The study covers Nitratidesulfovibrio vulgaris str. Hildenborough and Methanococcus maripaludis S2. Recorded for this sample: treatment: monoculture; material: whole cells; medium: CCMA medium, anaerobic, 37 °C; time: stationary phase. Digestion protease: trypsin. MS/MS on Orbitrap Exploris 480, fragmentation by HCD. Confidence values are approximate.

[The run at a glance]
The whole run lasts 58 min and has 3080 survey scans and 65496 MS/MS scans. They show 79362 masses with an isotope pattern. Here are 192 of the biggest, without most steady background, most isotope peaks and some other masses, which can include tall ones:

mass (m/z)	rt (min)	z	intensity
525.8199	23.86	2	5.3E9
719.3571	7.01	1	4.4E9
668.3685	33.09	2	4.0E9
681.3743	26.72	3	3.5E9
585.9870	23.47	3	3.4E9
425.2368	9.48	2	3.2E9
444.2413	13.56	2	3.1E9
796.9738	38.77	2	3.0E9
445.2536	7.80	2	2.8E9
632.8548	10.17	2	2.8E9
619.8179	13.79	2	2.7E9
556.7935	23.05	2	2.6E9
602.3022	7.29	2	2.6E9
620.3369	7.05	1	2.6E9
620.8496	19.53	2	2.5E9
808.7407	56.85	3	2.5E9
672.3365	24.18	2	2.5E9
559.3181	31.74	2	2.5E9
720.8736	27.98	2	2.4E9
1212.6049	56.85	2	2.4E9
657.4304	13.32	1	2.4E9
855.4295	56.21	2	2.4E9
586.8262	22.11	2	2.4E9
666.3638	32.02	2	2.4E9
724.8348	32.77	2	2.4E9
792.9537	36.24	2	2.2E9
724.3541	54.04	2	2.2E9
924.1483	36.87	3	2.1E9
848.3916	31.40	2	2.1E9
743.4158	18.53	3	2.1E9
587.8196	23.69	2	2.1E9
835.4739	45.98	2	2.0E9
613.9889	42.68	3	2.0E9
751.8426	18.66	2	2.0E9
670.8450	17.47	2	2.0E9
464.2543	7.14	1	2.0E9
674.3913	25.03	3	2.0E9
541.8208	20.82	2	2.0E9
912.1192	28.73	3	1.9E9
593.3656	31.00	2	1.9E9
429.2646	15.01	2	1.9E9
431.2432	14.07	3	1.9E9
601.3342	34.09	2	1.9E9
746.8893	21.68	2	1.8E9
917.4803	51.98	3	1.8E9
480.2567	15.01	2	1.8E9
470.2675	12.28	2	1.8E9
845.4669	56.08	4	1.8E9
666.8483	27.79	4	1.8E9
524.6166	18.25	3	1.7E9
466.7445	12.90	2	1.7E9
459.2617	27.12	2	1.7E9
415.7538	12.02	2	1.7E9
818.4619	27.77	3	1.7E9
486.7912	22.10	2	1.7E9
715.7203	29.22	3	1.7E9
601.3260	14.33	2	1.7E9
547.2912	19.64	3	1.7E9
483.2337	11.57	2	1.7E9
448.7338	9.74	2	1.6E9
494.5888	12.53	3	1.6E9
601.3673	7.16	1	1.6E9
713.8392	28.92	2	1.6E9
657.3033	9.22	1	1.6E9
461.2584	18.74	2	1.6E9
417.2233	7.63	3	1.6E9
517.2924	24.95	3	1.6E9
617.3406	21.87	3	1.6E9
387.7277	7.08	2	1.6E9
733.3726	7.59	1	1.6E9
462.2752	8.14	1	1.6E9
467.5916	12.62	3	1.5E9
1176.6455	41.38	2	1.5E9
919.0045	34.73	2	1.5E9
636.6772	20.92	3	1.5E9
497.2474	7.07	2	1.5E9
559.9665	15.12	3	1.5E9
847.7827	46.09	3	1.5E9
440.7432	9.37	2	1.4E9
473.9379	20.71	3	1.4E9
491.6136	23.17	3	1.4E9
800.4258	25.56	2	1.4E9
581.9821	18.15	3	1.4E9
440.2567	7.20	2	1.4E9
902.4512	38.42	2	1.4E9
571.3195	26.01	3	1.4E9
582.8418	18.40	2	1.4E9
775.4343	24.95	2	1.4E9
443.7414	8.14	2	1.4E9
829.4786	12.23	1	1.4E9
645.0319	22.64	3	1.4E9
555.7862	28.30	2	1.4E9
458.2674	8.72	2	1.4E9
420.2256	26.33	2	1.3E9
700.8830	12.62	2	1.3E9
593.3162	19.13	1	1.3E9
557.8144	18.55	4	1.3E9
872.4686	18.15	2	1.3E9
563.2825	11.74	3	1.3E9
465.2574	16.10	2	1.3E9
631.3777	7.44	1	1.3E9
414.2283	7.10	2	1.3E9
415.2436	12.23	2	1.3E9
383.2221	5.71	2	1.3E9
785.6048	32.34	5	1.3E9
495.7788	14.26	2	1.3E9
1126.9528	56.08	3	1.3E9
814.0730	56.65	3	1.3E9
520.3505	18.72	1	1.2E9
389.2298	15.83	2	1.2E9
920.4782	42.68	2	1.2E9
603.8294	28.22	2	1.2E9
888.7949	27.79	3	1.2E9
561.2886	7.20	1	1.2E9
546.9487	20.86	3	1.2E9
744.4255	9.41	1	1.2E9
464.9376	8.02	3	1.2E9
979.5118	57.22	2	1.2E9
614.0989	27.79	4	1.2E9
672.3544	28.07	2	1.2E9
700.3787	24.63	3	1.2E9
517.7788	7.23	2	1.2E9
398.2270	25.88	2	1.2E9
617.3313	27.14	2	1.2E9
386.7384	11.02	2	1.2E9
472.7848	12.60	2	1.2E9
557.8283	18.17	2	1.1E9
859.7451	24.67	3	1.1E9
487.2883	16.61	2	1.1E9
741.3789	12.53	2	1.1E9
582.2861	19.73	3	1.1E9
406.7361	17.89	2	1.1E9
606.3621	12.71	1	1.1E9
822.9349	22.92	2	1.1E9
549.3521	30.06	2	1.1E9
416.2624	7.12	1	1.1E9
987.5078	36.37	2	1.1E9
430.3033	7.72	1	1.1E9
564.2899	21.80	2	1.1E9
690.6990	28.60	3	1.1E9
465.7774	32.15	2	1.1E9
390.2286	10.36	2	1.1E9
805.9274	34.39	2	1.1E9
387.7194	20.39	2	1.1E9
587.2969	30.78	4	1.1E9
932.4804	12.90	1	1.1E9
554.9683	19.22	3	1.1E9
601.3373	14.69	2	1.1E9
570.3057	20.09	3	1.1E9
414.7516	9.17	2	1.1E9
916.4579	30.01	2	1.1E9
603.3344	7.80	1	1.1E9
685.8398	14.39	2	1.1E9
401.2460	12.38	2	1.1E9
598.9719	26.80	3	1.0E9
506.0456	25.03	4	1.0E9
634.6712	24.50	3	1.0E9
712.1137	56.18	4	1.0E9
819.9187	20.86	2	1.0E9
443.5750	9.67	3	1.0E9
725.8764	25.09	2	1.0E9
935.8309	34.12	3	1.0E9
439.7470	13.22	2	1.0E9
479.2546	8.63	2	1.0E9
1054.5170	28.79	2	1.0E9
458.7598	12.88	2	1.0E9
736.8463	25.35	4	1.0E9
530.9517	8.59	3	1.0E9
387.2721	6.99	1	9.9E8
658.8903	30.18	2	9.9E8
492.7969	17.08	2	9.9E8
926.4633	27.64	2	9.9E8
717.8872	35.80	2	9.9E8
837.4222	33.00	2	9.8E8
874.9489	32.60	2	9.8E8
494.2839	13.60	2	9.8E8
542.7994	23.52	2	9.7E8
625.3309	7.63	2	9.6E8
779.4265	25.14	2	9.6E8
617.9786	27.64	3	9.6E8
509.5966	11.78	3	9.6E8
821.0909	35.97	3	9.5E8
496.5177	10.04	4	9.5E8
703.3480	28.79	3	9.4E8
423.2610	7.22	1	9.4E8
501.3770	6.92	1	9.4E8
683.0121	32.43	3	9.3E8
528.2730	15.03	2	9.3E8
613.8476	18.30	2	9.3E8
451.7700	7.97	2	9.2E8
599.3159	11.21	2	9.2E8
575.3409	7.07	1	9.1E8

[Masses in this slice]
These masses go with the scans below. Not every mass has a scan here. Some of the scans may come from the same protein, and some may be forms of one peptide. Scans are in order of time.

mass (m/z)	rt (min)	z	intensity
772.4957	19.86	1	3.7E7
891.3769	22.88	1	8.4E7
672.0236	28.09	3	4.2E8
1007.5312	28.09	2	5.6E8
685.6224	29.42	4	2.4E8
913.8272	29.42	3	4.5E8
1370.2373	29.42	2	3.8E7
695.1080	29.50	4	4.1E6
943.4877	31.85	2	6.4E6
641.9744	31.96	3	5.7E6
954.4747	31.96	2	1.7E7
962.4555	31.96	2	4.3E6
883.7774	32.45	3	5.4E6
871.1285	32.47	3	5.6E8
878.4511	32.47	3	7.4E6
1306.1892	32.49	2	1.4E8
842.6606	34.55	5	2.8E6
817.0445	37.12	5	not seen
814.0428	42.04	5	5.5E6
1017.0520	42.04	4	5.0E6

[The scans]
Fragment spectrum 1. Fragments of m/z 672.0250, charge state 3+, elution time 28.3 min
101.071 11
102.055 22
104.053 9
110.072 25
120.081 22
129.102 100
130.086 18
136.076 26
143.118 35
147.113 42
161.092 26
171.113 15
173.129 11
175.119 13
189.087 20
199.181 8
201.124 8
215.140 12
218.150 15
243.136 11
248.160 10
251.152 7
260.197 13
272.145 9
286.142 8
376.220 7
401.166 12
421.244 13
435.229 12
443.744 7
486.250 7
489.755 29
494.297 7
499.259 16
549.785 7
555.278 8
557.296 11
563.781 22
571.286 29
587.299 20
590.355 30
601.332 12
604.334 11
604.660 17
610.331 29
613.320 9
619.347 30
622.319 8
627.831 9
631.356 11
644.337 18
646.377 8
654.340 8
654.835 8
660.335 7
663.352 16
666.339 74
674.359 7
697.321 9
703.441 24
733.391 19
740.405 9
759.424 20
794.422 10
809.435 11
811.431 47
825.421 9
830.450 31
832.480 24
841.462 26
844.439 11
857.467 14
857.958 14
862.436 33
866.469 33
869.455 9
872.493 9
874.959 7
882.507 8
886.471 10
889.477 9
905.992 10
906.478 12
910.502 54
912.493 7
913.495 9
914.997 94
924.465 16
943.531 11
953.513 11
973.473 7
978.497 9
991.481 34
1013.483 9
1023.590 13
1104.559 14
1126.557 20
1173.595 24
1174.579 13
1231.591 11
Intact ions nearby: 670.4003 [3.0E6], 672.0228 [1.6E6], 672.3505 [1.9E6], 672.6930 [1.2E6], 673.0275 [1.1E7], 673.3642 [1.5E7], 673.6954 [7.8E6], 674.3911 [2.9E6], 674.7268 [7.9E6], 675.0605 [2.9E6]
Peptide: KLNPATGEVLEENPDFLK
Chance of being right: 90%
Could also be: none
Source protein: Elongation factor 1-alpha (tuf, Q6LXI1)
Fragment annotation:
y(1) 147.113
y(2) 260.197
y(5) 619.347
y(6) 733.391
y(7) 862.436
y(8) 991.481
y(9) 1104.559
b(8) 811.431
b(9) 910.502
b(10) 1023.590
y(1)-H2O 129.102
y(1)-NH3 130.086
y(5)-H2O 601.332
y(8)-H2O 973.473
a(9) 882.507
internal-PATGEV 555.278
imm E 102.055
imm F 120.081
Probable co-eluting peptide: GIDDLAQHYLAK/2 at m/z 672.35, with b(2) 171.113, y(2) 218.150, b(3) 286.142, b(4) 401.166, y(4) 494.297, y(5) 631.356, y(7) 830.450, b(10) 1126.557, y(10) 1173.595

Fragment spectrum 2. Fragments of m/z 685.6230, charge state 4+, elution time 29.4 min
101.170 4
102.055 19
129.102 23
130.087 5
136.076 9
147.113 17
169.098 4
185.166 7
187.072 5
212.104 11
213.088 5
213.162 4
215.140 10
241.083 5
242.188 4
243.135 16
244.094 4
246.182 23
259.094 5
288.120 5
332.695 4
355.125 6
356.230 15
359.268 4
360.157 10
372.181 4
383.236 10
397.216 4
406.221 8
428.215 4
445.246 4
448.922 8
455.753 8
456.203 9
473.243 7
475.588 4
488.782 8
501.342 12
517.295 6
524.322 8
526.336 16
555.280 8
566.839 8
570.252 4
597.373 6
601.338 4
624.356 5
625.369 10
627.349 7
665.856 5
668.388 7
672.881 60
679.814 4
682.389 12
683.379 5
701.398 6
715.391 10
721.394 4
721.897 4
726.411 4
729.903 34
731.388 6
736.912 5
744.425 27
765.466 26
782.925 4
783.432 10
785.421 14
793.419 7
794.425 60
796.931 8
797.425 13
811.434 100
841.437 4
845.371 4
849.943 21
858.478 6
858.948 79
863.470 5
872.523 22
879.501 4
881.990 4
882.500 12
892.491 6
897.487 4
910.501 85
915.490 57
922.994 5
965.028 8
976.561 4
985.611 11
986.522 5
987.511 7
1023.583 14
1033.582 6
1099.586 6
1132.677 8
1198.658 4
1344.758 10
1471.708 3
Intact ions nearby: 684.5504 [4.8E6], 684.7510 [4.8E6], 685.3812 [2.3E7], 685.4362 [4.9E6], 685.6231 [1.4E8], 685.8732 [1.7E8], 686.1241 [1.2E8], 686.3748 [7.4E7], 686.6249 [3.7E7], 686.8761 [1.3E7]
Against scan 1, this peptide measures about 725.41 Da heavier. Shared peaks include that scan's b(8), b(9), b(10) and y(1). Shifted by that mass: scan 1's y(2) to 985.611 (y(10) here), y(5) to 1344.758 (y(13) here).
Peptide: KLNPATGEVLEENPDFLKAGDAAIVK
Chance of being right: 99%
Could also be: none
Source protein: Elongation factor 1-alpha (tuf, Q6LXI1)
Fragment annotation:
y(1) 147.113
y(2) 246.182
y(3) 359.268
y(5) 501.342
y(8) 744.425
y(9) 872.523
y(10) 985.611
y(11) 1132.677
y(11)++ 566.839
y(12)++ 624.356
y(13) 1344.758
y(13)++ 672.881
y(13)+++ 448.922
y(14)++ 729.903
y(15)++ 794.425
y(16)++ 858.948
y(17)++ 915.490
y(18)++ 965.028
b(2) 242.188
b(3) 356.230
b(5) 524.322
b(6) 625.369
b(7) 682.389
b(8) 811.434
b(8)++ 406.221
b(9) 910.501
b(9)++ 455.753
b(10) 1023.583
y(1)-H2O 129.102
y(1)-NH3 130.087
y(8)-H2O 726.411
y(14)-NH3++ 721.394
y(15)-H2O++ 785.421
y(16)-H2O++ 849.943
b(7)-H2O++ 332.695
b(8)-H2O 793.419
b(8)-H2O++ 397.216
b(9)-H2O 892.491
a(6) 597.373
internal-PA 169.098
internal-VL-CO 185.166
internal-GE 187.072
internal-NP 212.104
internal-PD 213.088
internal-VL 213.162
internal-LE-CO 215.140
internal-EE-H2O 241.083
internal-LE 243.135
internal-EN 244.094
internal-EE 259.094
internal-TGE 288.120
internal-PDF 360.157
internal-PDFL 473.243
internal-PATGEV 555.280
internal-PDFLK 601.338
imm E 102.055
y(14)-NH3++ M+1 721.897

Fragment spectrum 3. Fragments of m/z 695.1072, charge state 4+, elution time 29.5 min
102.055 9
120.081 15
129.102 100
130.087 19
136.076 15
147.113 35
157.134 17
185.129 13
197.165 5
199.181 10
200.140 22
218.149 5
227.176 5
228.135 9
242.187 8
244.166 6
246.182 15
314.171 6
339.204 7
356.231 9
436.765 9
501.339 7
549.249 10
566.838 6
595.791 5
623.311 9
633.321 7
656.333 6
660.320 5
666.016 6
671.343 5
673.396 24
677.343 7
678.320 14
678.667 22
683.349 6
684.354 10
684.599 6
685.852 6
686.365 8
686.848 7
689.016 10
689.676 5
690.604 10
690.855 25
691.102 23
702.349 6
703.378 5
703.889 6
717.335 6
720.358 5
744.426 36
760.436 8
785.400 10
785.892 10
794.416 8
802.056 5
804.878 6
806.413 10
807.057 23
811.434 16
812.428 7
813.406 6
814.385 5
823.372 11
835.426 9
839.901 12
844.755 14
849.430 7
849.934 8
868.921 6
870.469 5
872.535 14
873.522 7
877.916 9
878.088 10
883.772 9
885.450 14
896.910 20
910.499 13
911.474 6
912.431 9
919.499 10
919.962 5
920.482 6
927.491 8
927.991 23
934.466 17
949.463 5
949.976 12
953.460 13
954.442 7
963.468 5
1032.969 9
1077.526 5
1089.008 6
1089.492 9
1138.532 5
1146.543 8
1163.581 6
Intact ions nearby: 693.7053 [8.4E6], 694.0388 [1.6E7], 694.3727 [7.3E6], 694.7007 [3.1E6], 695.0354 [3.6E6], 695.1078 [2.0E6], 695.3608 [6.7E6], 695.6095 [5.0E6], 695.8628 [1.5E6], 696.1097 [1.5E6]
Relative to scan 2, the neutral mass is about 37.94 Da heavier. The peaks in common include scan 2's b(9), y(1), y(2), y(5), y(8), y(9), y(11)++ and y(15)++. Shifted by that mass, divided by the ion's charge: scan 2's y(16)++ to 877.916, y(17)++ to 934.466.
Peptide: KLNPATGEVLEENPDFLKAGDAAIVK, carrying a calcium ion in place of two protons (+37.947 Da) at an undetermined site
Chance of being right: 90%
Could also be: none
Source protein: Elongation factor 1-alpha (tuf, Q6LXI1)
Fragment annotation:
y(1) 147.113
y(2) 246.182
y(5) 501.339
y(7) 673.396
y(8) 744.426
y(9) 872.535
y(9)++ 436.765
y(11)++ 566.838
y(15)++ 794.416
y(16)++ 877.916
y(17)++ 934.466
y(17)+++ 623.311
y(18)+++ 656.333
y(25)+++ 883.772
b(2) 242.187
b(3) 356.231
b(8) 811.434
b(9) 910.499
b(11)++ 595.791
b(12)++ 660.320
b(13)++ 717.335
b(15)++ 823.372
b(16)++ 896.910
b(17)++ 953.460
b(18)+++ 678.667
b(19)+++ 702.349
b(23)+++ 807.057
b(24)+++ 844.755
y(1)-H2O 129.102
y(1)-NH3 130.087
y(16)-H2O++ 868.921
b(3)-NH3 339.204
parent-H2O++++ 690.604
parent-NH3++++ 690.855
internal-AI-CO 157.134
internal-AI 185.129
internal-KA 200.140
internal-LN 228.135
imm E 102.055
imm F 120.081
parent-NH3++++ M+1 691.102

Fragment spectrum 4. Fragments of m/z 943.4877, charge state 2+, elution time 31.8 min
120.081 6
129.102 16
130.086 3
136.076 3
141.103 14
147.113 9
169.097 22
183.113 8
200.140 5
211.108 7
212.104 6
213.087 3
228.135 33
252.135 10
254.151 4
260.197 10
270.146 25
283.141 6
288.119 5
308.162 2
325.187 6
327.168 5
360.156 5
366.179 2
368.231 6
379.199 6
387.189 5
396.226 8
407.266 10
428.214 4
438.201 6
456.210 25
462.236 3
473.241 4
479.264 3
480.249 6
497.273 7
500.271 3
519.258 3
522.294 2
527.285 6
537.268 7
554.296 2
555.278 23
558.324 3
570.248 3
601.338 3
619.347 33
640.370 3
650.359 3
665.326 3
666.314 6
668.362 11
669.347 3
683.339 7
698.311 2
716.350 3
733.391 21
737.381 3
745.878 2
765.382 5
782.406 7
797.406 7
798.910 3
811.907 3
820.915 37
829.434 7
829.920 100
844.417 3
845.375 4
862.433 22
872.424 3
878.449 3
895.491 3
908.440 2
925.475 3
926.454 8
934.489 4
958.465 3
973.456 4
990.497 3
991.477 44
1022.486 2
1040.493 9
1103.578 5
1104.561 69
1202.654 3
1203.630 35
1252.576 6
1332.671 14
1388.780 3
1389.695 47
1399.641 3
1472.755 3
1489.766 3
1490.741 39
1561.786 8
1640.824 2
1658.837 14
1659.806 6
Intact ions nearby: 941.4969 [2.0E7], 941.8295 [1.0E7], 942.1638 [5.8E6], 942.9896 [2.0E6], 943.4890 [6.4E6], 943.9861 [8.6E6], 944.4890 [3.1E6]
Relative to scan 1, the neutral mass is about 128.09 Da lighter. Recurring here: scan 1's y(1), y(2), y(5), y(6), y(7), y(8) and y(9). Shifted by that mass: scan 1's b(8) to 683.339 (b(7) here), b(9) to 782.406 (b(8) here), b(10) to 895.491 (b(9) here).
Peptide: LNPATGEVLEENPDFLK
Chance of being right: 98%
Could also be: none
Source protein: Elongation factor 1-alpha (tuf, Q6LXI1)
Fragment annotation:
y(1) 147.113
y(2) 260.197
y(3) 407.266
y(4) 522.294
y(5) 619.347
y(6) 733.391
y(7) 862.433
y(8) 991.477
y(9) 1104.561
y(10) 1203.630
y(11) 1332.671
y(12) 1389.695
y(13) 1490.741
y(13)++ 745.878
y(14) 1561.786
y(15) 1658.837
y(15)++ 829.920
b(2) 228.135
b(3) 325.187
b(4) 396.226
b(5) 497.273
b(6) 554.296
b(7) 683.339
b(8) 782.406
b(9) 895.491
y(1)-H2O 129.102
y(1)-NH3 130.086
y(5)-H2O 601.338
y(7)-H2O 844.417
y(15)-H2O 1640.824
y(15)-H2O++ 820.915
b(2)-NH3 211.108
b(3)-NH3 308.162
b(4)-NH3 379.199
b(5)-H2O 479.264
b(5)-NH3 480.249
b(6)-NH3 537.268
b(7)-H2O 665.326
b(7)-NH3 666.314
b(8)-NH3 765.382
a(2) 200.140
a(4) 368.231
internal-PA-CO 141.103
internal-PA 169.097
internal-NP 212.104
internal-PD 213.087
internal-PAT-H2O 252.135
internal-PAT 270.146
internal-NPA 283.141
internal-TGE 288.119
internal-PATG 327.168
internal-PDF 360.156
internal-TGEV 387.189
internal-PATGE 456.210
internal-PDFL 473.241
internal-PATGEV 555.278
imm F 120.081

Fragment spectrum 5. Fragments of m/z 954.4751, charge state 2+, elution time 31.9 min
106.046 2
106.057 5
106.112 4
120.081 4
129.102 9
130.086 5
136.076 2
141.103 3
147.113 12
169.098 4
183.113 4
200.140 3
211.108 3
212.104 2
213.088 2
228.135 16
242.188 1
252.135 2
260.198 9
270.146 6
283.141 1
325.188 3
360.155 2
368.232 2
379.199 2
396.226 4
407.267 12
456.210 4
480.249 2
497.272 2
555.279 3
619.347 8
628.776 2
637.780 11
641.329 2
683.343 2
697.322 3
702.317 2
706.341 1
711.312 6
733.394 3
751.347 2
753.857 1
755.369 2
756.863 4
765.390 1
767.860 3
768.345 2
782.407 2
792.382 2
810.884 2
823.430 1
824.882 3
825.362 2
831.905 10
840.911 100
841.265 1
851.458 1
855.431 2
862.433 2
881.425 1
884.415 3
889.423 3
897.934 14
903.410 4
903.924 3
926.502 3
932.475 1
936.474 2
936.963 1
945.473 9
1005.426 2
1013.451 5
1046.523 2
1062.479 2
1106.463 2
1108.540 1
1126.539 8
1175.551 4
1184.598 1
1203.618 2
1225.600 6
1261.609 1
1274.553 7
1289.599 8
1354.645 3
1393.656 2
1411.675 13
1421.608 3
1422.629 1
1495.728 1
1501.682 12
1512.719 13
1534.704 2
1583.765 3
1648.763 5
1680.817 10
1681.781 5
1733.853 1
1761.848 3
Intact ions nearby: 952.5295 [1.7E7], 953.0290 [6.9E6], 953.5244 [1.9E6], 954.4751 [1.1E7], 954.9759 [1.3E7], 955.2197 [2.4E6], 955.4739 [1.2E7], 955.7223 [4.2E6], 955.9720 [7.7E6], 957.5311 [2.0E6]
Compared with scan 4, the neutral mass is about 21.97 Da heavier. Shared peaks include scan 4's b(7), b(8), y(1), y(2), y(3), y(5), y(6) and y(7). Shifted by that mass: scan 4's y(8) to 1013.451, y(9) to 1126.539, y(10) to 1225.600, y(11) to 1354.645, y(12) to 1411.675.
Peptide: LNPATGEVLEENPDFLK + a sodium ion in place of a proton (+21.982 Da) (site open)
Chance of being right: 90%
Could also be: none
Source protein: Elongation factor 1-alpha (tuf, Q6LXI1)
Fragment annotation:
y(1) 147.113
y(2) 260.198
y(3) 407.267
y(5) 619.347
y(6) 733.394
y(7) 862.433
y(8) 1013.451
y(9) 1126.539
y(10) 1225.600
y(11) 1354.645
y(12) 1411.675
y(12)++ 706.341
y(13) 1512.719
y(13)++ 756.863
y(14) 1583.765
y(14)++ 792.382
y(15) 1680.817
y(15)++ 840.911
y(16)++ 897.934
b(2) 228.135
b(3) 325.188
b(4) 396.226
b(5) 497.272
b(7) 683.343
b(8) 782.407
b(10) 1046.523
b(11) 1175.551
b(12) 1289.599
b(14) 1501.682
b(15) 1648.763
b(16) 1761.848
y(1)-H2O 129.102
y(1)-NH3 130.086
y(2)-H2O 242.188
y(9)-H2O 1108.540
y(12)-H2O 1393.656
y(15)-H2O++ 831.905
y(16)-NH3++ 889.423
b(2)-NH3 211.108
b(4)-NH3 379.199
b(5)-NH3 480.249
b(8)-NH3 765.390
a(2) 200.140
a(4) 368.232
a(12) 1261.609
parent-H2O++ 945.473
internal-PA-CO 141.103
internal-PA 169.098
internal-NP 212.104
internal-PD 213.088
internal-PAT-H2O 252.135
internal-PAT 270.146
internal-NPA 283.141
internal-PDF 360.155
internal-PATGE 456.210
internal-PATGEV 555.279
imm F 120.081

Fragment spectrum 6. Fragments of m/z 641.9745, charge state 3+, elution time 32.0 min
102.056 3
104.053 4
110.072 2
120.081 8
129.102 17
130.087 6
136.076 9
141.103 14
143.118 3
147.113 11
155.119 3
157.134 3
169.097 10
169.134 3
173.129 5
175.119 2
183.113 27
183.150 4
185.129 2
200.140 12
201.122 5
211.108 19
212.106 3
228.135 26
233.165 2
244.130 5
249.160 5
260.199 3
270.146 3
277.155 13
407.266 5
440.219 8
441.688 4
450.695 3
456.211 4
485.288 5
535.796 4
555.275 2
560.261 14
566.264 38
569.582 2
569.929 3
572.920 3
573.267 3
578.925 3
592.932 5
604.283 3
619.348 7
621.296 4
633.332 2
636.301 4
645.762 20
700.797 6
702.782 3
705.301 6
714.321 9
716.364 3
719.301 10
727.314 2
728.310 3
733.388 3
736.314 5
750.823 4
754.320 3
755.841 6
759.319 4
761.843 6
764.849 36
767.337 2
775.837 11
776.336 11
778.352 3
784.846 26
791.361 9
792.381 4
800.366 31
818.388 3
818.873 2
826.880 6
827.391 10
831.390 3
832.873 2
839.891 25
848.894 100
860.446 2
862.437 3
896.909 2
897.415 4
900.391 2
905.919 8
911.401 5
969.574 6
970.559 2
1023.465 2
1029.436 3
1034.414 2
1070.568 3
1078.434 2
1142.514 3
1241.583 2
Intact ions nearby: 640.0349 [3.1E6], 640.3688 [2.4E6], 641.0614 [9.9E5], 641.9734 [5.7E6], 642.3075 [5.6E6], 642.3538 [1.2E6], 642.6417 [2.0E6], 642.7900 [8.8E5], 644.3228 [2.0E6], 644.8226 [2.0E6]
Relative to scan 4, the neutral mass is about 37.94 Da heavier. Recurring here: scan 4's b(2), y(1), y(2), y(3), y(5) and y(6). Moved by the same mass, divided by the ion's charge: scan 4's y(7) to 900.391, y(8) to 1029.436, y(9) to 1142.514, y(10) to 1241.583, y(13)++ to 764.849.
Peptide: LNPATGEVLEENPDFLK with a calcium ion in place of two protons (+37.947 Da) (unlocalised)
Chance of being right: 90%
Could also be: none
Source protein: Elongation factor 1-alpha (tuf, Q6LXI1)
Fragment annotation:
y(1) 147.113
y(2) 260.199
y(3) 407.266
y(5) 619.348
y(6) 733.388
y(7) 900.391
y(7)++ 450.695
y(8) 1029.436
y(9) 1142.514
y(10) 1241.583
y(10)++ 621.296
y(12)++ 714.321
y(13)++ 764.849
y(14)++ 800.366
y(15)++ 848.894
y(15)+++ 566.264
y(16)++ 905.919
y(16)+++ 604.283
b(2) 228.135
y(1)-H2O 129.102
y(1)-NH3 130.087
y(6)-NH3 716.364
y(7)-H2O++ 441.688
y(13)-H2O++ 755.841
y(14)-H2O++ 791.361
y(15)-H2O++ 839.891
y(16)-H2O++ 896.909
y(16)-NH3++ 897.415
b(2)-NH3 211.108
a(2) 200.140
parent-NH3+++ 636.301
internal-PA-CO 141.103
internal-PA 169.097
internal-PAT 270.146
internal-PATGE 456.211
imm E 102.056
imm F 120.081

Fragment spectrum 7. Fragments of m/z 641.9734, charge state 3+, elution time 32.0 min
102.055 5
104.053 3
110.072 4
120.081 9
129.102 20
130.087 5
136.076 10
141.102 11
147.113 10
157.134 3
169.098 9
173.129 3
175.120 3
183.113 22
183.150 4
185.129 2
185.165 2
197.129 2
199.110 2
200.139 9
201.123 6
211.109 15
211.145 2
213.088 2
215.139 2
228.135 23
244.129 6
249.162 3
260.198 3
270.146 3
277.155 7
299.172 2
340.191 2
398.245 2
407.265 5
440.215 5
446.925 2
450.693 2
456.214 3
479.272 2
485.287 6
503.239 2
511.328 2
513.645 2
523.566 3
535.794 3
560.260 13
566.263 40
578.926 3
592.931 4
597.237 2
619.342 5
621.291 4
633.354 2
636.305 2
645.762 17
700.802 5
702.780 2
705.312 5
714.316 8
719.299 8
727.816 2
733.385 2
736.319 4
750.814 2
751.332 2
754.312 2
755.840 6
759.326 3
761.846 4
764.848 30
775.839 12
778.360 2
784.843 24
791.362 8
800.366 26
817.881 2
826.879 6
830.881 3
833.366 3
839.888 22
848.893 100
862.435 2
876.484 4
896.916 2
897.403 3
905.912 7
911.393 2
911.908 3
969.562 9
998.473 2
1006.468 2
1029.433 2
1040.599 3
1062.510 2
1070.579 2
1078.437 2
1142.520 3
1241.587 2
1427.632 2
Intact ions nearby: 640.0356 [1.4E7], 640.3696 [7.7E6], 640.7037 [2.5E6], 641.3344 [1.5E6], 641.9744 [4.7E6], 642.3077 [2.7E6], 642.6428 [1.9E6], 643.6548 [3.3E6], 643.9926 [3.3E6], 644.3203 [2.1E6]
Same precursor as scan 6 and at about the same time. The peaks in common include scan 6's y(10), y(10)++, y(12)++, y(13)++, y(14)++, y(15)++, y(15)+++ and y(16)++.
Peptide: LNPATGEVLEENPDFLK + a calcium ion in place of two protons (+37.947 Da) (site open)
Chance of being right: 90%
Could also be: none
Source protein: Elongation factor 1-alpha (tuf, Q6LXI1)
Fragment annotation:
y(1) 147.113
y(2) 260.198
y(3) 407.265
y(5) 619.342
y(6) 733.385
y(7)++ 450.693
y(8) 1029.433
y(9) 1142.520
y(10) 1241.587
y(10)++ 621.291
y(12) 1427.632
y(12)++ 714.316
y(13)++ 764.848
y(14)++ 800.366
y(15)++ 848.893
y(15)+++ 566.263
y(16)++ 905.912
b(2) 228.135
y(1)-H2O 129.102
y(1)-NH3 130.087
y(12)-H2O++ 705.312
y(13)-H2O++ 755.840
y(14)-H2O++ 791.362
y(15)-H2O++ 839.888
y(16)-H2O++ 896.916
y(16)-NH3++ 897.403
b(2)-NH3 211.109
a(2) 200.139
parent-NH3+++ 636.305
internal-PA-CO 141.102
internal-PA 169.098
internal-PD 213.088
internal-PAT 270.146
internal-PATGE 456.214
imm E 102.055
imm F 120.081

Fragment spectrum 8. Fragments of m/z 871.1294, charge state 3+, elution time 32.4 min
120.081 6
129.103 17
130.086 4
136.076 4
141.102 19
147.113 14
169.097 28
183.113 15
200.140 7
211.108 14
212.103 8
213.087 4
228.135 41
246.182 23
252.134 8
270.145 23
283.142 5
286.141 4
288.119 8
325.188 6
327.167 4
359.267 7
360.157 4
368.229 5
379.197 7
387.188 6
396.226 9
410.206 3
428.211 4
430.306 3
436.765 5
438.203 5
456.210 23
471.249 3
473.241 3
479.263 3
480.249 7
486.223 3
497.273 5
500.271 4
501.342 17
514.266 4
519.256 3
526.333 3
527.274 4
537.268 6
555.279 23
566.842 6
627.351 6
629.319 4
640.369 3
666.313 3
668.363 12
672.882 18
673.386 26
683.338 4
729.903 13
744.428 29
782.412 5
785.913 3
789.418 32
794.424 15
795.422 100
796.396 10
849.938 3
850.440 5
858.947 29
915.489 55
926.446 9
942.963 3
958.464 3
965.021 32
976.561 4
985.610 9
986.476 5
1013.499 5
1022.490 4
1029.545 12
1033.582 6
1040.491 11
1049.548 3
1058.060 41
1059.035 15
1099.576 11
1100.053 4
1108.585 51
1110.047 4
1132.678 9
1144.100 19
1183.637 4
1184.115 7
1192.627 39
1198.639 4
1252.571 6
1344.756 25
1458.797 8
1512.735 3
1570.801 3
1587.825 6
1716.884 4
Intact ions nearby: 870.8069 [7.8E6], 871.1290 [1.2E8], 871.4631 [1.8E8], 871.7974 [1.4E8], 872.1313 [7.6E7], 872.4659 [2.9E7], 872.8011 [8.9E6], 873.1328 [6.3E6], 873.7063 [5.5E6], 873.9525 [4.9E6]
Compared with scan 2, the neutral mass is about 128.10 Da lighter. Recurring here: that scan's y(11)++, y(13), y(13)++, y(14)++, y(15)++, y(16)++, y(17)++ and y(18)++. Moved by the same mass: scan 2's b(3) to 228.135 (b(2) here), b(5) to 396.226 (b(4) here), b(6) to 497.273 (b(5) here), b(8) to 683.338 (b(7) here), b(9) to 782.412 (b(8) here).
Peptide: LNPATGEVLEENPDFLKAGDAAIVK
Chance of being right: 99%
Could also be: none
Source protein: Elongation factor 1-alpha (tuf, Q6LXI1)
Fragment annotation:
y(1) 147.113
y(2) 246.182
y(3) 359.267
y(4) 430.306
y(5) 501.342
y(7) 673.386
y(8) 744.428
y(9)++ 436.765
y(10) 985.610
y(11) 1132.678
y(11)++ 566.842
y(13) 1344.756
y(13)++ 672.882
y(14) 1458.797
y(14)++ 729.903
y(15)++ 794.424
y(16) 1716.884
y(16)++ 858.947
y(17)++ 915.489
y(18)++ 965.021
y(19)++ 1029.545
y(20)++ 1058.060
y(21)++ 1108.585
y(22)++ 1144.100
y(23)++ 1192.627
y(23)+++ 795.422
b(2) 228.135
b(3) 325.188
b(4) 396.226
b(5) 497.273
b(7) 683.338
b(8) 782.412
y(1)-H2O 129.103
y(1)-NH3 130.086
y(15)-NH3 1570.801
y(15)-NH3++ 785.913
y(16)-H2O++ 849.938
y(16)-NH3++ 850.440
y(20)-NH3++ 1049.548
y(21)-H2O++ 1099.576
y(23)-NH3++ 1184.115
b(2)-NH3 211.108
b(4)-NH3 379.197
b(5)-H2O 479.263
b(5)-NH3 480.249
b(6)-NH3 537.268
b(7)-NH3 666.313
a(2) 200.140
a(4) 368.229
internal-PA-CO 141.102
internal-PA 169.097
internal-NP 212.103
internal-PD 213.087
internal-PAT-H2O 252.134
internal-PAT 270.145
internal-NPA 283.142
internal-GEV 286.141
internal-TGE 288.119
internal-PATG 327.167
internal-PDF 360.157
internal-TGEV 387.188
internal-PATGE 456.210
internal-EVLE 471.249
internal-PDFL 473.241
internal-LEEN 486.223
internal-PATGEV 555.279
imm F 120.081

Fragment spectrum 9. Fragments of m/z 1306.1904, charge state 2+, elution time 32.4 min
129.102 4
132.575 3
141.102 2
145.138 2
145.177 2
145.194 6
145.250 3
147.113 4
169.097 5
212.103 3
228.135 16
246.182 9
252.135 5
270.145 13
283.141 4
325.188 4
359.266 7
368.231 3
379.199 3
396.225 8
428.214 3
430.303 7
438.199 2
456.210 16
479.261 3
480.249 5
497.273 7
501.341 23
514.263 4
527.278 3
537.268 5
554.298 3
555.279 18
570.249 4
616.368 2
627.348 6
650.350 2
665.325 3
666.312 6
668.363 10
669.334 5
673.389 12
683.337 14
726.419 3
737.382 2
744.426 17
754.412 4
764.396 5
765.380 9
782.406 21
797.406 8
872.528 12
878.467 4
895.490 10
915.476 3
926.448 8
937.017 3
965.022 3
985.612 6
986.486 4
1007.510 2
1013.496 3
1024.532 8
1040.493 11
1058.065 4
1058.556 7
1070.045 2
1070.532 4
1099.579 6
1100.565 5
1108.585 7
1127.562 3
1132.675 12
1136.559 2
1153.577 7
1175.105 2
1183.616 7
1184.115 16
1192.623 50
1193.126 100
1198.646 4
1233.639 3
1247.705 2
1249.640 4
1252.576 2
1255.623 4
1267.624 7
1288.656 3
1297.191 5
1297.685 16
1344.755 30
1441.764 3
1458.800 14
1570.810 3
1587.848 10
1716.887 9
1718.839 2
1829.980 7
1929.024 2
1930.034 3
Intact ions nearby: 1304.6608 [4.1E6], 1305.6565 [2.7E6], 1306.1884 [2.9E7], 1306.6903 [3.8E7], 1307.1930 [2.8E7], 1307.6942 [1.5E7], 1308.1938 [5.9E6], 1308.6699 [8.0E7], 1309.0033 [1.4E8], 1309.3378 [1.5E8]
The same neutral mass as scan 8, at another charge and at about the same time. Shared peaks include scan 8's y(10), y(11), y(13), y(14), y(16), y(18)++, y(21)++ and y(23)++.
Peptide: LNPATGEVLEENPDFLKAGDAAIVK
Chance of being right: 99%
Could also be: none
Source protein: Elongation factor 1-alpha (tuf, Q6LXI1)
Fragment annotation:
y(1) 147.113
y(2) 246.182
y(3) 359.266
y(4) 430.303
y(5) 501.341
y(6) 616.368
y(7) 673.389
y(8) 744.426
y(9) 872.528
y(10) 985.612
y(11) 1132.675
y(12) 1247.705
y(13) 1344.755
y(14) 1458.800
y(15) 1587.848
y(16) 1716.887
y(17) 1829.980
y(18) 1929.024
y(18)++ 965.022
y(21)++ 1108.585
y(23)++ 1192.623
y(24)++ 1249.640
b(2) 228.135
b(3) 325.188
b(4) 396.225
b(5) 497.273
b(6) 554.298
b(7) 683.337
b(8) 782.406
b(9) 895.490
b(10) 1024.532
b(11) 1153.577
b(12) 1267.624
y(1)-H2O 129.102
y(8)-H2O 726.419
y(14)-NH3 1441.764
y(15)-NH3 1570.810
y(21)-H2O++ 1099.579
y(23)-NH3++ 1184.115
b(4)-NH3 379.199
b(5)-H2O 479.261
b(5)-NH3 480.249
b(6)-NH3 537.268
b(7)-H2O 665.325
b(7)-NH3 666.312
b(8)-H2O 764.396
b(8)-NH3 765.380
b(9)-NH3 878.467
b(10)-NH3 1007.510
b(11)-NH3 1136.559
a(4) 368.231
a(8) 754.412
parent-H2O++ 1297.191
parent-NH3++ 1297.685
internal-PA-CO 141.102
internal-PA 169.097
internal-NP 212.103
internal-PAT-H2O 252.135
internal-PAT 270.145
internal-NPA 283.141
internal-PATGE 456.210
internal-PATGEV 555.279
y(23)++ M+1 1193.126
y(18) M+1 1930.034

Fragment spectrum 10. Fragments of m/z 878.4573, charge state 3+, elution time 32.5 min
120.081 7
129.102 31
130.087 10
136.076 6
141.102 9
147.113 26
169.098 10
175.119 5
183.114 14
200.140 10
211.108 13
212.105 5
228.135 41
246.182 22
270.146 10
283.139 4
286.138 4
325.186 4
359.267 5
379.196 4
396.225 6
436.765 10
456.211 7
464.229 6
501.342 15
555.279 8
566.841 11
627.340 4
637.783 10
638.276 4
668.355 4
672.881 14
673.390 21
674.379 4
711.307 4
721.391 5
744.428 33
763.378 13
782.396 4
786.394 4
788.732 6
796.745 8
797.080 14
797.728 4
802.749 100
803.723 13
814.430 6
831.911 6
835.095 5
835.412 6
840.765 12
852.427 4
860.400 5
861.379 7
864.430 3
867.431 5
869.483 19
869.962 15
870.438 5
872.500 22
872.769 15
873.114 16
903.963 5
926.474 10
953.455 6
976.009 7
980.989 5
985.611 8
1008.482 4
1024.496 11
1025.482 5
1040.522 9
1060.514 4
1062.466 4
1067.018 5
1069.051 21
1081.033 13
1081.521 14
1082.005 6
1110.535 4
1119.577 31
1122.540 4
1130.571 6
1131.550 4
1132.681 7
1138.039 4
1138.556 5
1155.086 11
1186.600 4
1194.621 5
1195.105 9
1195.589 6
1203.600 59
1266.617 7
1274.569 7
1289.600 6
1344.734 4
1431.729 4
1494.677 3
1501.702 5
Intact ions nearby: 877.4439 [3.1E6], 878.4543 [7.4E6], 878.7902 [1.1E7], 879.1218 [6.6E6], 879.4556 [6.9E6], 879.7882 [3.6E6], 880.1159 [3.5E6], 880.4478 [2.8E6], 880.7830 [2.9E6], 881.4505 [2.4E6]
Compared with scan 8, the neutral mass is about 21.98 Da heavier. Shared peaks include that scan's y(7), y(8), y(9)++, y(10), y(11), y(11)++, y(13) and y(13)++. Shifted by that mass, divided by the ion's charge: that scan's y(17)++ to 926.474, y(18)++ to 976.009, y(19)++ to 1040.522, y(20)++ to 1069.051, y(21)++ to 1119.577.
Peptide: LNPATGEVLEENPDFLKAGDAAIVK plus a sodium ion in place of a proton (+21.982 Da), site not determined
Chance of being right: 90%
Could also be: none
Source protein: Elongation factor 1-alpha (tuf, Q6LXI1)
Fragment annotation:
y(1) 147.113
y(2) 246.182
y(3) 359.267
y(5) 501.342
y(7) 673.390
y(8) 744.428
y(9)++ 436.765
y(10) 985.611
y(11) 1132.681
y(11)++ 566.841
y(13) 1344.734
y(13)++ 672.881
y(17)++ 926.474
y(18)++ 976.009
y(19)++ 1040.522
y(20)++ 1069.051
y(21)++ 1119.577
y(22)++ 1155.086
y(23)++ 1203.600
y(23)+++ 802.749
y(24)+++ 840.765
b(2) 228.135
b(3) 325.186
b(4) 396.225
b(8) 782.396
b(12) 1289.600
b(14) 1501.702
b(18)++ 980.989
b(20)++ 1067.018
b(22)++ 1138.039
y(1)-H2O 129.102
y(1)-NH3 130.087
y(14)-NH3++ 721.391
y(20)-NH3++ 1060.514
y(23)-H2O++ 1194.621
y(23)-NH3++ 1195.105
b(2)-NH3 211.108
b(4)-NH3 379.196
a(2) 200.140
parent-NH3+++ 872.769
internal-PA-CO 141.102
internal-PA 169.098
internal-NP 212.105
internal-PAT 270.146
internal-NPA 283.139
internal-GEV 286.138
internal-PATGE 456.211
internal-PATGEV 555.279
imm F 120.081

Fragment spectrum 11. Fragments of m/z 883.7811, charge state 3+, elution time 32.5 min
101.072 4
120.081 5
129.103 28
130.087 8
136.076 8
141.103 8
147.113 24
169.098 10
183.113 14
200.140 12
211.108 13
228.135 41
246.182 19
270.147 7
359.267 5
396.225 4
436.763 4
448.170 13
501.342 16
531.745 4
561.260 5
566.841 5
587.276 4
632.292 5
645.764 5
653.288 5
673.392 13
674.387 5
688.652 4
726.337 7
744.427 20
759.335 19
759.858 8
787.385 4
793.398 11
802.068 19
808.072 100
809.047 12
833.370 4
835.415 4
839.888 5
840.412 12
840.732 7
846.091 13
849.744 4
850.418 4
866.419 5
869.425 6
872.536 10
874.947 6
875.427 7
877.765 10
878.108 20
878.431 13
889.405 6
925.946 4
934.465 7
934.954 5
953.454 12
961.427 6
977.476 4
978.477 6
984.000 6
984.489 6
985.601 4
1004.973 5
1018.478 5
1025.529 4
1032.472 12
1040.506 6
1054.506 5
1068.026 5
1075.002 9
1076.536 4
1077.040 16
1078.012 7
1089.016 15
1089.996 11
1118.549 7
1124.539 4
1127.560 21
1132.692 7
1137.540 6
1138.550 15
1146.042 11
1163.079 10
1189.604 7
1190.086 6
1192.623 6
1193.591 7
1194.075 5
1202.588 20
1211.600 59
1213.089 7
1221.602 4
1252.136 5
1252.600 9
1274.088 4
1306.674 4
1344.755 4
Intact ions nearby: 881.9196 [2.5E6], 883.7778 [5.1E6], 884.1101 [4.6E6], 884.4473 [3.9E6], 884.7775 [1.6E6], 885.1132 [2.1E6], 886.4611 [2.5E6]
Compared with scan 8, the neutral mass is about 37.96 Da heavier. Recurring here: scan 8's y(5), y(7), y(8), y(9)++, y(10), y(11), y(11)++ and y(13). Shifted by that mass, divided by the ion's charge: that scan's y(17)++ to 934.465, y(18)++ to 984.000, y(20)++ to 1077.040, y(21)++ to 1127.560, y(22)++ to 1163.079.
Peptide: LNPATGEVLEENPDFLKAGDAAIVK + a potassium ion in place of a proton (+37.956 Da) (site open)
Chance of being right: 90%
Could also be: none
Source protein: Elongation factor 1-alpha (tuf, Q6LXI1)
Fragment annotation:
y(1) 147.113
y(2) 246.182
y(3) 359.267
y(5) 501.342
y(7) 673.392
y(8) 744.427
y(9) 872.536
y(9)++ 436.763
y(10) 985.601
y(11) 1132.692
y(11)++ 566.841
y(13) 1344.755
y(17)++ 934.465
y(18)++ 984.000
y(20)++ 1077.040
y(21)++ 1127.560
y(22)++ 1163.079
y(23)++ 1211.600
y(23)+++ 808.072
y(24)+++ 846.091
b(2) 228.135
b(4) 396.225
b(17)++ 953.454
b(20)++ 1075.002
b(22)++ 1146.042
b(23)++ 1202.588
y(1)-H2O 129.103
y(1)-NH3 130.087
y(17)-NH3++ 925.946
y(20)-H2O++ 1068.026
y(21)-H2O++ 1118.549
b(2)-NH3 211.108
b(22)-NH3++ 1137.540
b(23)-H2O++ 1193.591
b(23)-NH3++ 1194.075
a(2) 200.140
parent-H2O+++ 877.765
parent-NH3+++ 878.108
internal-PA-CO 141.103
internal-PA 169.098
internal-PAT 270.147
imm F 120.081

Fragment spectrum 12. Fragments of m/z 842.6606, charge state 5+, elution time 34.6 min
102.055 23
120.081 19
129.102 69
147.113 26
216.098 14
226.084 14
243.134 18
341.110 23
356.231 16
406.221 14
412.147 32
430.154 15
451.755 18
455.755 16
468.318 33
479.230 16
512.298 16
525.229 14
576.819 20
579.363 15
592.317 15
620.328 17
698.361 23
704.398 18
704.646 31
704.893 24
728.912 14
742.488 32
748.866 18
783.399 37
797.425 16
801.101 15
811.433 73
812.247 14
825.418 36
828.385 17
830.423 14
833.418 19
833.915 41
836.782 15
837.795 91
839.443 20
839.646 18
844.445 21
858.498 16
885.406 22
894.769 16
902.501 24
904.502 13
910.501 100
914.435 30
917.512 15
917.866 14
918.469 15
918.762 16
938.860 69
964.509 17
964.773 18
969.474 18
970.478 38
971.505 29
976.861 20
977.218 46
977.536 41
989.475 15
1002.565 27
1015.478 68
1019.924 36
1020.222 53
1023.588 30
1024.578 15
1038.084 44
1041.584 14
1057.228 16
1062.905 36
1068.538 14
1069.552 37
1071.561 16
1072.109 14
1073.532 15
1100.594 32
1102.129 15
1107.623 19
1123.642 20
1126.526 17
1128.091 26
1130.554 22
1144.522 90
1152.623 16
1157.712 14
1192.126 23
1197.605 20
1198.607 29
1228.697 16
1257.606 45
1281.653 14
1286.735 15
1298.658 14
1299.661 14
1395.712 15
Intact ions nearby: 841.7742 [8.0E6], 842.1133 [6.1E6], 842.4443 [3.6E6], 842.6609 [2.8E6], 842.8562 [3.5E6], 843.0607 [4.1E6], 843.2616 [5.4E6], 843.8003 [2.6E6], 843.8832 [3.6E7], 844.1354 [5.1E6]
Relative to scan 2, this peptide measures about 1469.80 Da heavier. The peaks in common include that scan's b(3), b(8), b(8)++, b(9), b(9)++, b(10) and y(1). Moved by the same mass, divided by the ion's charge: scan 2's y(13)+++ to 938.860 (y(26)+++ here).
Peptide: KLNPATGEVLEENPDFLKAGDAAIVKLM(+15.99)PTKPLVMESVK
Chance of being right: 90%
Could also be: none
Source protein: Elongation factor 1-alpha (tuf, Q6LXI1)
Fragment annotation:
y(1) 147.113
y(8) 902.501
y(8)++ 451.755
y(11) 1228.697
y(15)++ 858.498
y(20)++ 1072.109
y(21)++ 1107.623
y(26)+++ 938.860
y(27)+++ 976.861
y(29)+++ 1062.905
y(30)+++ 1100.594
b(3) 356.231
b(8) 811.433
b(8)++ 406.221
b(9) 910.501
b(9)++ 455.755
b(10) 1023.588
b(10)++ 512.298
b(11) 1152.623
b(11)++ 576.819
b(12) 1281.653
b(13) 1395.712
b(13)++ 698.361
y(1)-H2O 129.102
imm E 102.055
imm F 120.081

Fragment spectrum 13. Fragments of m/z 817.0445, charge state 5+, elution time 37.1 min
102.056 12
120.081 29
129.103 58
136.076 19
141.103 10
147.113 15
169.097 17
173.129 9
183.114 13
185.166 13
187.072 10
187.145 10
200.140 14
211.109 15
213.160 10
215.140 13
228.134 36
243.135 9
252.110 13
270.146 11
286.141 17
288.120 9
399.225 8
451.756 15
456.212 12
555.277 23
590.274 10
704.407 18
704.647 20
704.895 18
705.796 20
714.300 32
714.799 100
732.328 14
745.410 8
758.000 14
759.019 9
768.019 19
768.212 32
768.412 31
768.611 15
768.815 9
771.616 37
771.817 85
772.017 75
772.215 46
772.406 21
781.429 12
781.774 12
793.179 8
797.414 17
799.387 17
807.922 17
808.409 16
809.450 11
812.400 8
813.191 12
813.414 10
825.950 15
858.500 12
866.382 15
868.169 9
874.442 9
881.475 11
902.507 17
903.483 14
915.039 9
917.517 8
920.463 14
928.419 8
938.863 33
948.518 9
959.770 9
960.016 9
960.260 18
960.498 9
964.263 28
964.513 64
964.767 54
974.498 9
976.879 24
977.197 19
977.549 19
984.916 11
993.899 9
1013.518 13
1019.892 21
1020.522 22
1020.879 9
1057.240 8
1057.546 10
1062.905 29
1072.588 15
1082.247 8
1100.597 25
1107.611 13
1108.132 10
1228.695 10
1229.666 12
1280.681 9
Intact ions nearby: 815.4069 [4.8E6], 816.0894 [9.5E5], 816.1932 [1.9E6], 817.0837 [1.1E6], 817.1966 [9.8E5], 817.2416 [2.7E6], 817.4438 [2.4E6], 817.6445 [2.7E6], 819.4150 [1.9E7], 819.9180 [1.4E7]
Compared with scan 12, the neutral mass is about 128.08 Da lighter. The peaks in common include that scan's y(8)++, y(11), y(15)++, y(21)++, y(26)+++, y(27)+++, y(29)+++ and y(30)+++.
Peptide: LNPATGEVLEENPDFLKAGDAAIVKLM(+15.99)PTKPLVMESVK
Chance of being right: 90%
Could also be: none
Source protein: Elongation factor 1-alpha (tuf, Q6LXI1)
Fragment annotation:
y(1) 147.113
y(8) 902.507
y(8)++ 451.756
y(11) 1228.695
y(15)++ 858.500
y(16)++ 915.039
y(21)++ 1107.611
y(22)+++ 781.429
y(24)+++ 868.169
y(26)+++ 938.863
y(27)+++ 976.879
y(28)+++ 1019.892
y(29)+++ 1062.905
y(30)+++ 1100.597
y(36)^5 771.616
b(2) 228.134
y(1)-H2O 129.103
y(18)-NH3++ 977.549
b(2)-NH3 211.109
a(2) 200.140
imm E 102.056
imm F 120.081
y(36)^5 M+1 771.817
y(36)^5 M+2 772.017
y(36)^5 M+3 772.215

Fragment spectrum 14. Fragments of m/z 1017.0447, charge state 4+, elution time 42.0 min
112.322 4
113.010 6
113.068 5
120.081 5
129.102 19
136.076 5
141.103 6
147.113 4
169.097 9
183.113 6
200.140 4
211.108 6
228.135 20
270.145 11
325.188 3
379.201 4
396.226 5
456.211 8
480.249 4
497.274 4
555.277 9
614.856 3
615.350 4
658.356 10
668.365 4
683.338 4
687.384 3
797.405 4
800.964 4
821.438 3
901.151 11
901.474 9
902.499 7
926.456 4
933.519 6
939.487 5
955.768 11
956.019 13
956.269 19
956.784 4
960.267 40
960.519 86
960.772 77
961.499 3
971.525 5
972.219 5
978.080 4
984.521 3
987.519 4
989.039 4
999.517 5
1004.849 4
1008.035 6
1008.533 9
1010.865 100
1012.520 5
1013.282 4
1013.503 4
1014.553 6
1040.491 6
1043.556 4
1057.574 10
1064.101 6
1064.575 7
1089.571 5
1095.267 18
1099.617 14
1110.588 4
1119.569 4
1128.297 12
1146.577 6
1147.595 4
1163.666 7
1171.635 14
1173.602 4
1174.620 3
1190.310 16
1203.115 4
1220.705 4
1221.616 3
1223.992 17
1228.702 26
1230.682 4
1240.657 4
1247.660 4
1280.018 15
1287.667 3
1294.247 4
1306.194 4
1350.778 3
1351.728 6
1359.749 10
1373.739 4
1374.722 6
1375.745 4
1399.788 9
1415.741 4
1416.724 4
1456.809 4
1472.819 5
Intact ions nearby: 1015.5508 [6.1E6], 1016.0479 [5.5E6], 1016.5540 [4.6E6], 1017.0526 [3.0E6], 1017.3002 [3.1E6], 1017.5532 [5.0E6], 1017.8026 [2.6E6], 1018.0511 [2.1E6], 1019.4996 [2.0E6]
Compared with scan 13, the neutral mass is about 16.04 Da lighter. Recurring here: scan 13's b(2), y(1), y(8) and y(11). Shifted by that mass, divided by the ion's charge: that scan's y(21)++ to 1099.617, y(26)+++ to 933.519, y(28)+++ to 1014.553, y(29)+++ to 1057.574, y(30)+++ to 1095.267.
Peptide: LNPATGEVLEENPDFLKAGDAAIVKLMPTKPLVMESVK
Chance of being right: 90%
Could also be: none
Source protein: Elongation factor 1-alpha (tuf, Q6LXI1)
Fragment annotation:
y(1) 147.113
y(8) 902.499
y(11) 1228.702
y(11)++ 614.856
y(12) 1359.749
y(13) 1472.819
y(14)++ 800.964
y(18)++ 978.080
y(20)++ 1064.101
y(21)++ 1099.617
y(22)++ 1163.666
y(26)++ 1399.788
y(26)+++ 933.519
y(27)++ 1456.809
y(28)+++ 1014.553
y(29)+++ 1057.574
y(30)+++ 1095.267
y(31)+++ 1128.297
y(33)+++ 1190.310
y(34)+++ 1223.992
y(35)+++ 1247.660
y(36)+++ 1280.018
y(36)++++ 960.267
b(2) 228.135
b(3) 325.188
b(4) 396.226
b(5) 497.274
b(7) 683.338
b(29)+++ 1012.520
y(1)-H2O 129.102
b(2)-NH3 211.108
b(4)-NH3 379.201
b(5)-NH3 480.249
b(18)-NH3++ 961.499
a(2) 200.140
internal-PAT 270.145
internal-PATGE 456.211
internal-PATGEV 555.277
imm F 120.081
y(36)++++ M+1 960.519
y(36)++++ M+2 960.772

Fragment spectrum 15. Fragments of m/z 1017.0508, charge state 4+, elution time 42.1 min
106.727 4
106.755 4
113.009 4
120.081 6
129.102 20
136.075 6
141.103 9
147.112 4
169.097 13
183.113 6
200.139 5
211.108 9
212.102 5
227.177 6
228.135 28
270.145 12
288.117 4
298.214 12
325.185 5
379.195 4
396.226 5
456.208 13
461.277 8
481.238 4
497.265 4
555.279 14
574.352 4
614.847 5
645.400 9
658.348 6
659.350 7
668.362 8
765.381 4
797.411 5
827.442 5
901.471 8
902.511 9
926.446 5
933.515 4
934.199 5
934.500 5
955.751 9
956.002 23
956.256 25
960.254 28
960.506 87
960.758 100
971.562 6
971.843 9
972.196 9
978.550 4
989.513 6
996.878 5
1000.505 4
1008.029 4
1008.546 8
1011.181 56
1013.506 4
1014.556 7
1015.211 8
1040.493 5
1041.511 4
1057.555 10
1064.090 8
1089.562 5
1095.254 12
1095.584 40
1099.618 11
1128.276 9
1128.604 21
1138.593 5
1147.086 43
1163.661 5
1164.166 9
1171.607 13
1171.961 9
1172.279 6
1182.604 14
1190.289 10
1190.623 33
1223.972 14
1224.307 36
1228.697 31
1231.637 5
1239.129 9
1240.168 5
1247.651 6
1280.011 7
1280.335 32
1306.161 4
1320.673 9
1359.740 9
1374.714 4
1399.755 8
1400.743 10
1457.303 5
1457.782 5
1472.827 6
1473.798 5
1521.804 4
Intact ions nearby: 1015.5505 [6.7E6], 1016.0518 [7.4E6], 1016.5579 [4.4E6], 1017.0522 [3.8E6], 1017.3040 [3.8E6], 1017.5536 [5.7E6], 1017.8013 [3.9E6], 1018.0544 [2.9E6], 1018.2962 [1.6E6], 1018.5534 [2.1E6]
Same precursor as scan 14 and at about the same time. The peaks in common include scan 14's y(29)+++, y(30)+++, y(31)+++, y(33)+++, y(34)+++, y(35)+++, y(36)+++ and y(36)++++.
Peptide: LNPATGEVLEENPDFLKAGDAAIVKLMPTKPLVMESVK
Chance of being right: 90%
Could also be: none
Source protein: Elongation factor 1-alpha (tuf, Q6LXI1)
Fragment annotation:
y(1) 147.112
y(8) 902.511
y(11) 1228.697
y(11)++ 614.847
y(12) 1359.740
y(13) 1472.827
y(20)++ 1064.090
y(21)++ 1099.618
y(22)++ 1163.661
y(26)++ 1399.755
y(26)+++ 933.515
y(28)+++ 1014.556
y(29)+++ 1057.555
y(30)+++ 1095.254
y(31)+++ 1128.276
y(33)+++ 1190.289
y(34)+++ 1223.972
y(35)+++ 1247.651
y(36)+++ 1280.011
y(36)++++ 960.254
b(2) 228.135
b(3) 325.185
b(4) 396.226
b(5) 497.265
y(1)-H2O 129.102
b(2)-NH3 211.108
b(4)-NH3 379.195
b(8)-NH3 765.381
b(19)-H2O++ 989.513
a(2) 200.139
internal-PAT 270.145
internal-TGE 288.117
internal-PATGE 456.208
imm F 120.081
y(36)++++ M+1 960.506
y(36)++++ M+2 960.758
y(30)+++ M+1 1095.584
y(31)+++ M+1 1128.604
y(22)++ M+1 1164.166
y(33)+++ M+1 1190.623
y(34)+++ M+1 1224.307
y(36)+++ M+1 1280.335

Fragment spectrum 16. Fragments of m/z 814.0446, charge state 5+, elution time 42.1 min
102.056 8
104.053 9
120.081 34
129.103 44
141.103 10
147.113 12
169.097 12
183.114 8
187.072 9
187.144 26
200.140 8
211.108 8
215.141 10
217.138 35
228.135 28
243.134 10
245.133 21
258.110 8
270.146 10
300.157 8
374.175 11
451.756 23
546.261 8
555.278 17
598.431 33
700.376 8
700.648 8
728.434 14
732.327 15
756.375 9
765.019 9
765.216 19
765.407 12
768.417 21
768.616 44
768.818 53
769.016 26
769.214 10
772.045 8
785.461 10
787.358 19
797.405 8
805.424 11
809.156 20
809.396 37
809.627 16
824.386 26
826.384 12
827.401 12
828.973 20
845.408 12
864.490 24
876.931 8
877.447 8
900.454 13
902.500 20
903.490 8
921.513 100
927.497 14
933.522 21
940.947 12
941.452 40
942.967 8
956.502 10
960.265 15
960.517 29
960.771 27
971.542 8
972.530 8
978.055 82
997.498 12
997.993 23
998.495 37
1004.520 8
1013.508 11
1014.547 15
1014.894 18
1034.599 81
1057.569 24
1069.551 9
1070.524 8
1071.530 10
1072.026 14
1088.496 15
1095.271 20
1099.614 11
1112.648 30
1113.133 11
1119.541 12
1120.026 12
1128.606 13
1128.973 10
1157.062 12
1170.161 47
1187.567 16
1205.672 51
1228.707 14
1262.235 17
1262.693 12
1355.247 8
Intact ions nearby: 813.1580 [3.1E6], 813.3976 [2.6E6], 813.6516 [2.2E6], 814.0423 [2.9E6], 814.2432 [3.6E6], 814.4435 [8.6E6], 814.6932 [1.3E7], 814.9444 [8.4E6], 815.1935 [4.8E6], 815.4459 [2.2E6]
Peptide: LNPATGEVLEENPDFLKAGDAAIVKLMPTKPLVMESVK at M+1
Chance of being right: 80%
Could also be: none
Source protein: Elongation factor 1-alpha (tuf, Q6LXI1), if the peptide is right
Fragment annotation:
y(1) 147.113
y(8) 902.500
y(8)++ 451.756
y(11) 1228.707
y(21)++ 1099.614
y(26)+++ 933.522
y(27)+++ 971.542
y(28)+++ 1014.547
y(29)+++ 1057.569
y(30)+++ 1095.271
y(36)^5 768.417
b(2) 228.135
b(19)++ 998.495
y(1)-H2O 129.103
b(2)-NH3 211.108
a(2) 200.140
imm E 102.056
imm M 104.053
imm F 120.081
y(36)^5 M+1 768.616
y(36)^5 M+2 768.818
y(36)^5 M+3 769.016

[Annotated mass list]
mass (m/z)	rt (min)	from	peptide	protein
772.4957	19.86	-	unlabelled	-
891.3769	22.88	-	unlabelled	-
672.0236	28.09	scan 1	KLNPATGEVLEENPDFLK	tuf
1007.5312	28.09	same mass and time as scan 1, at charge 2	KLNPATGEVLEENPDFLK	tuf
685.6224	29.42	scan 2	KLNPATGEVLEENPDFLKAGDAAIVK	tuf
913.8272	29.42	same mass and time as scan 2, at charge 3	KLNPATGEVLEENPDFLKAGDAAIVK	tuf
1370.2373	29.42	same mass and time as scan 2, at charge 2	KLNPATGEVLEENPDFLKAGDAAIVK	tuf
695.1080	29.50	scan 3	KLNPATGEVLEENPDFLKAGDAAIVK with a calcium ion in place of two protons (+37.947 Da); the site is not settled	tuf
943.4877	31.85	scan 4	LNPATGEVLEENPDFLK	tuf
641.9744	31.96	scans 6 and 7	LNPATGEVLEENPDFLK plus a calcium ion in place of two protons (+37.947 Da), site not determined	tuf
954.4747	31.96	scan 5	LNPATGEVLEENPDFLK + a sodium ion in place of a proton (+21.982 Da) (site open)	tuf
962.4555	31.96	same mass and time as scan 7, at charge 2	LNPATGEVLEENPDFLK and a calcium ion in place of two protons (+37.947 Da), position not fixed by the fragments	tuf
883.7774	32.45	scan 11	LNPATGEVLEENPDFLKAGDAAIVK, carrying a potassium ion in place of a proton (+37.956 Da) at an undetermined site	tuf
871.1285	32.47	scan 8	LNPATGEVLEENPDFLKAGDAAIVK	tuf
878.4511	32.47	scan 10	LNPATGEVLEENPDFLKAGDAAIVK and a sodium ion in place of a proton (+21.982 Da), position not fixed by the fragments	tuf
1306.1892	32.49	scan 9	LNPATGEVLEENPDFLKAGDAAIVK	tuf
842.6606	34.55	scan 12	KLNPATGEVLEENPDFLKAGDAAIVKLM(+15.99)PTKPLVMESVK	tuf
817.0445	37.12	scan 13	LNPATGEVLEENPDFLKAGDAAIVKLM(+15.99)PTKPLVMESVK	tuf
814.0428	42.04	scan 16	LNPATGEVLEENPDFLKAGDAAIVKLMPTKPLVMESVK at M+1 (uncertain)	tuf, if the peptide is right
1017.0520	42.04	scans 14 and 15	LNPATGEVLEENPDFLKAGDAAIVKLMPTKPLVMESVK	tuf

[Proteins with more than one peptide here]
- Scans 1, 2, 3, 4, 5, 6, 7, 8, 9, 10, 11, 12, 13, 14 and 15: 6 peptides of Elongation factor 1-alpha (tuf, Q6LXI1). These scans cover residues 360-398 of its 428 residues. Scan 16 may belong here too.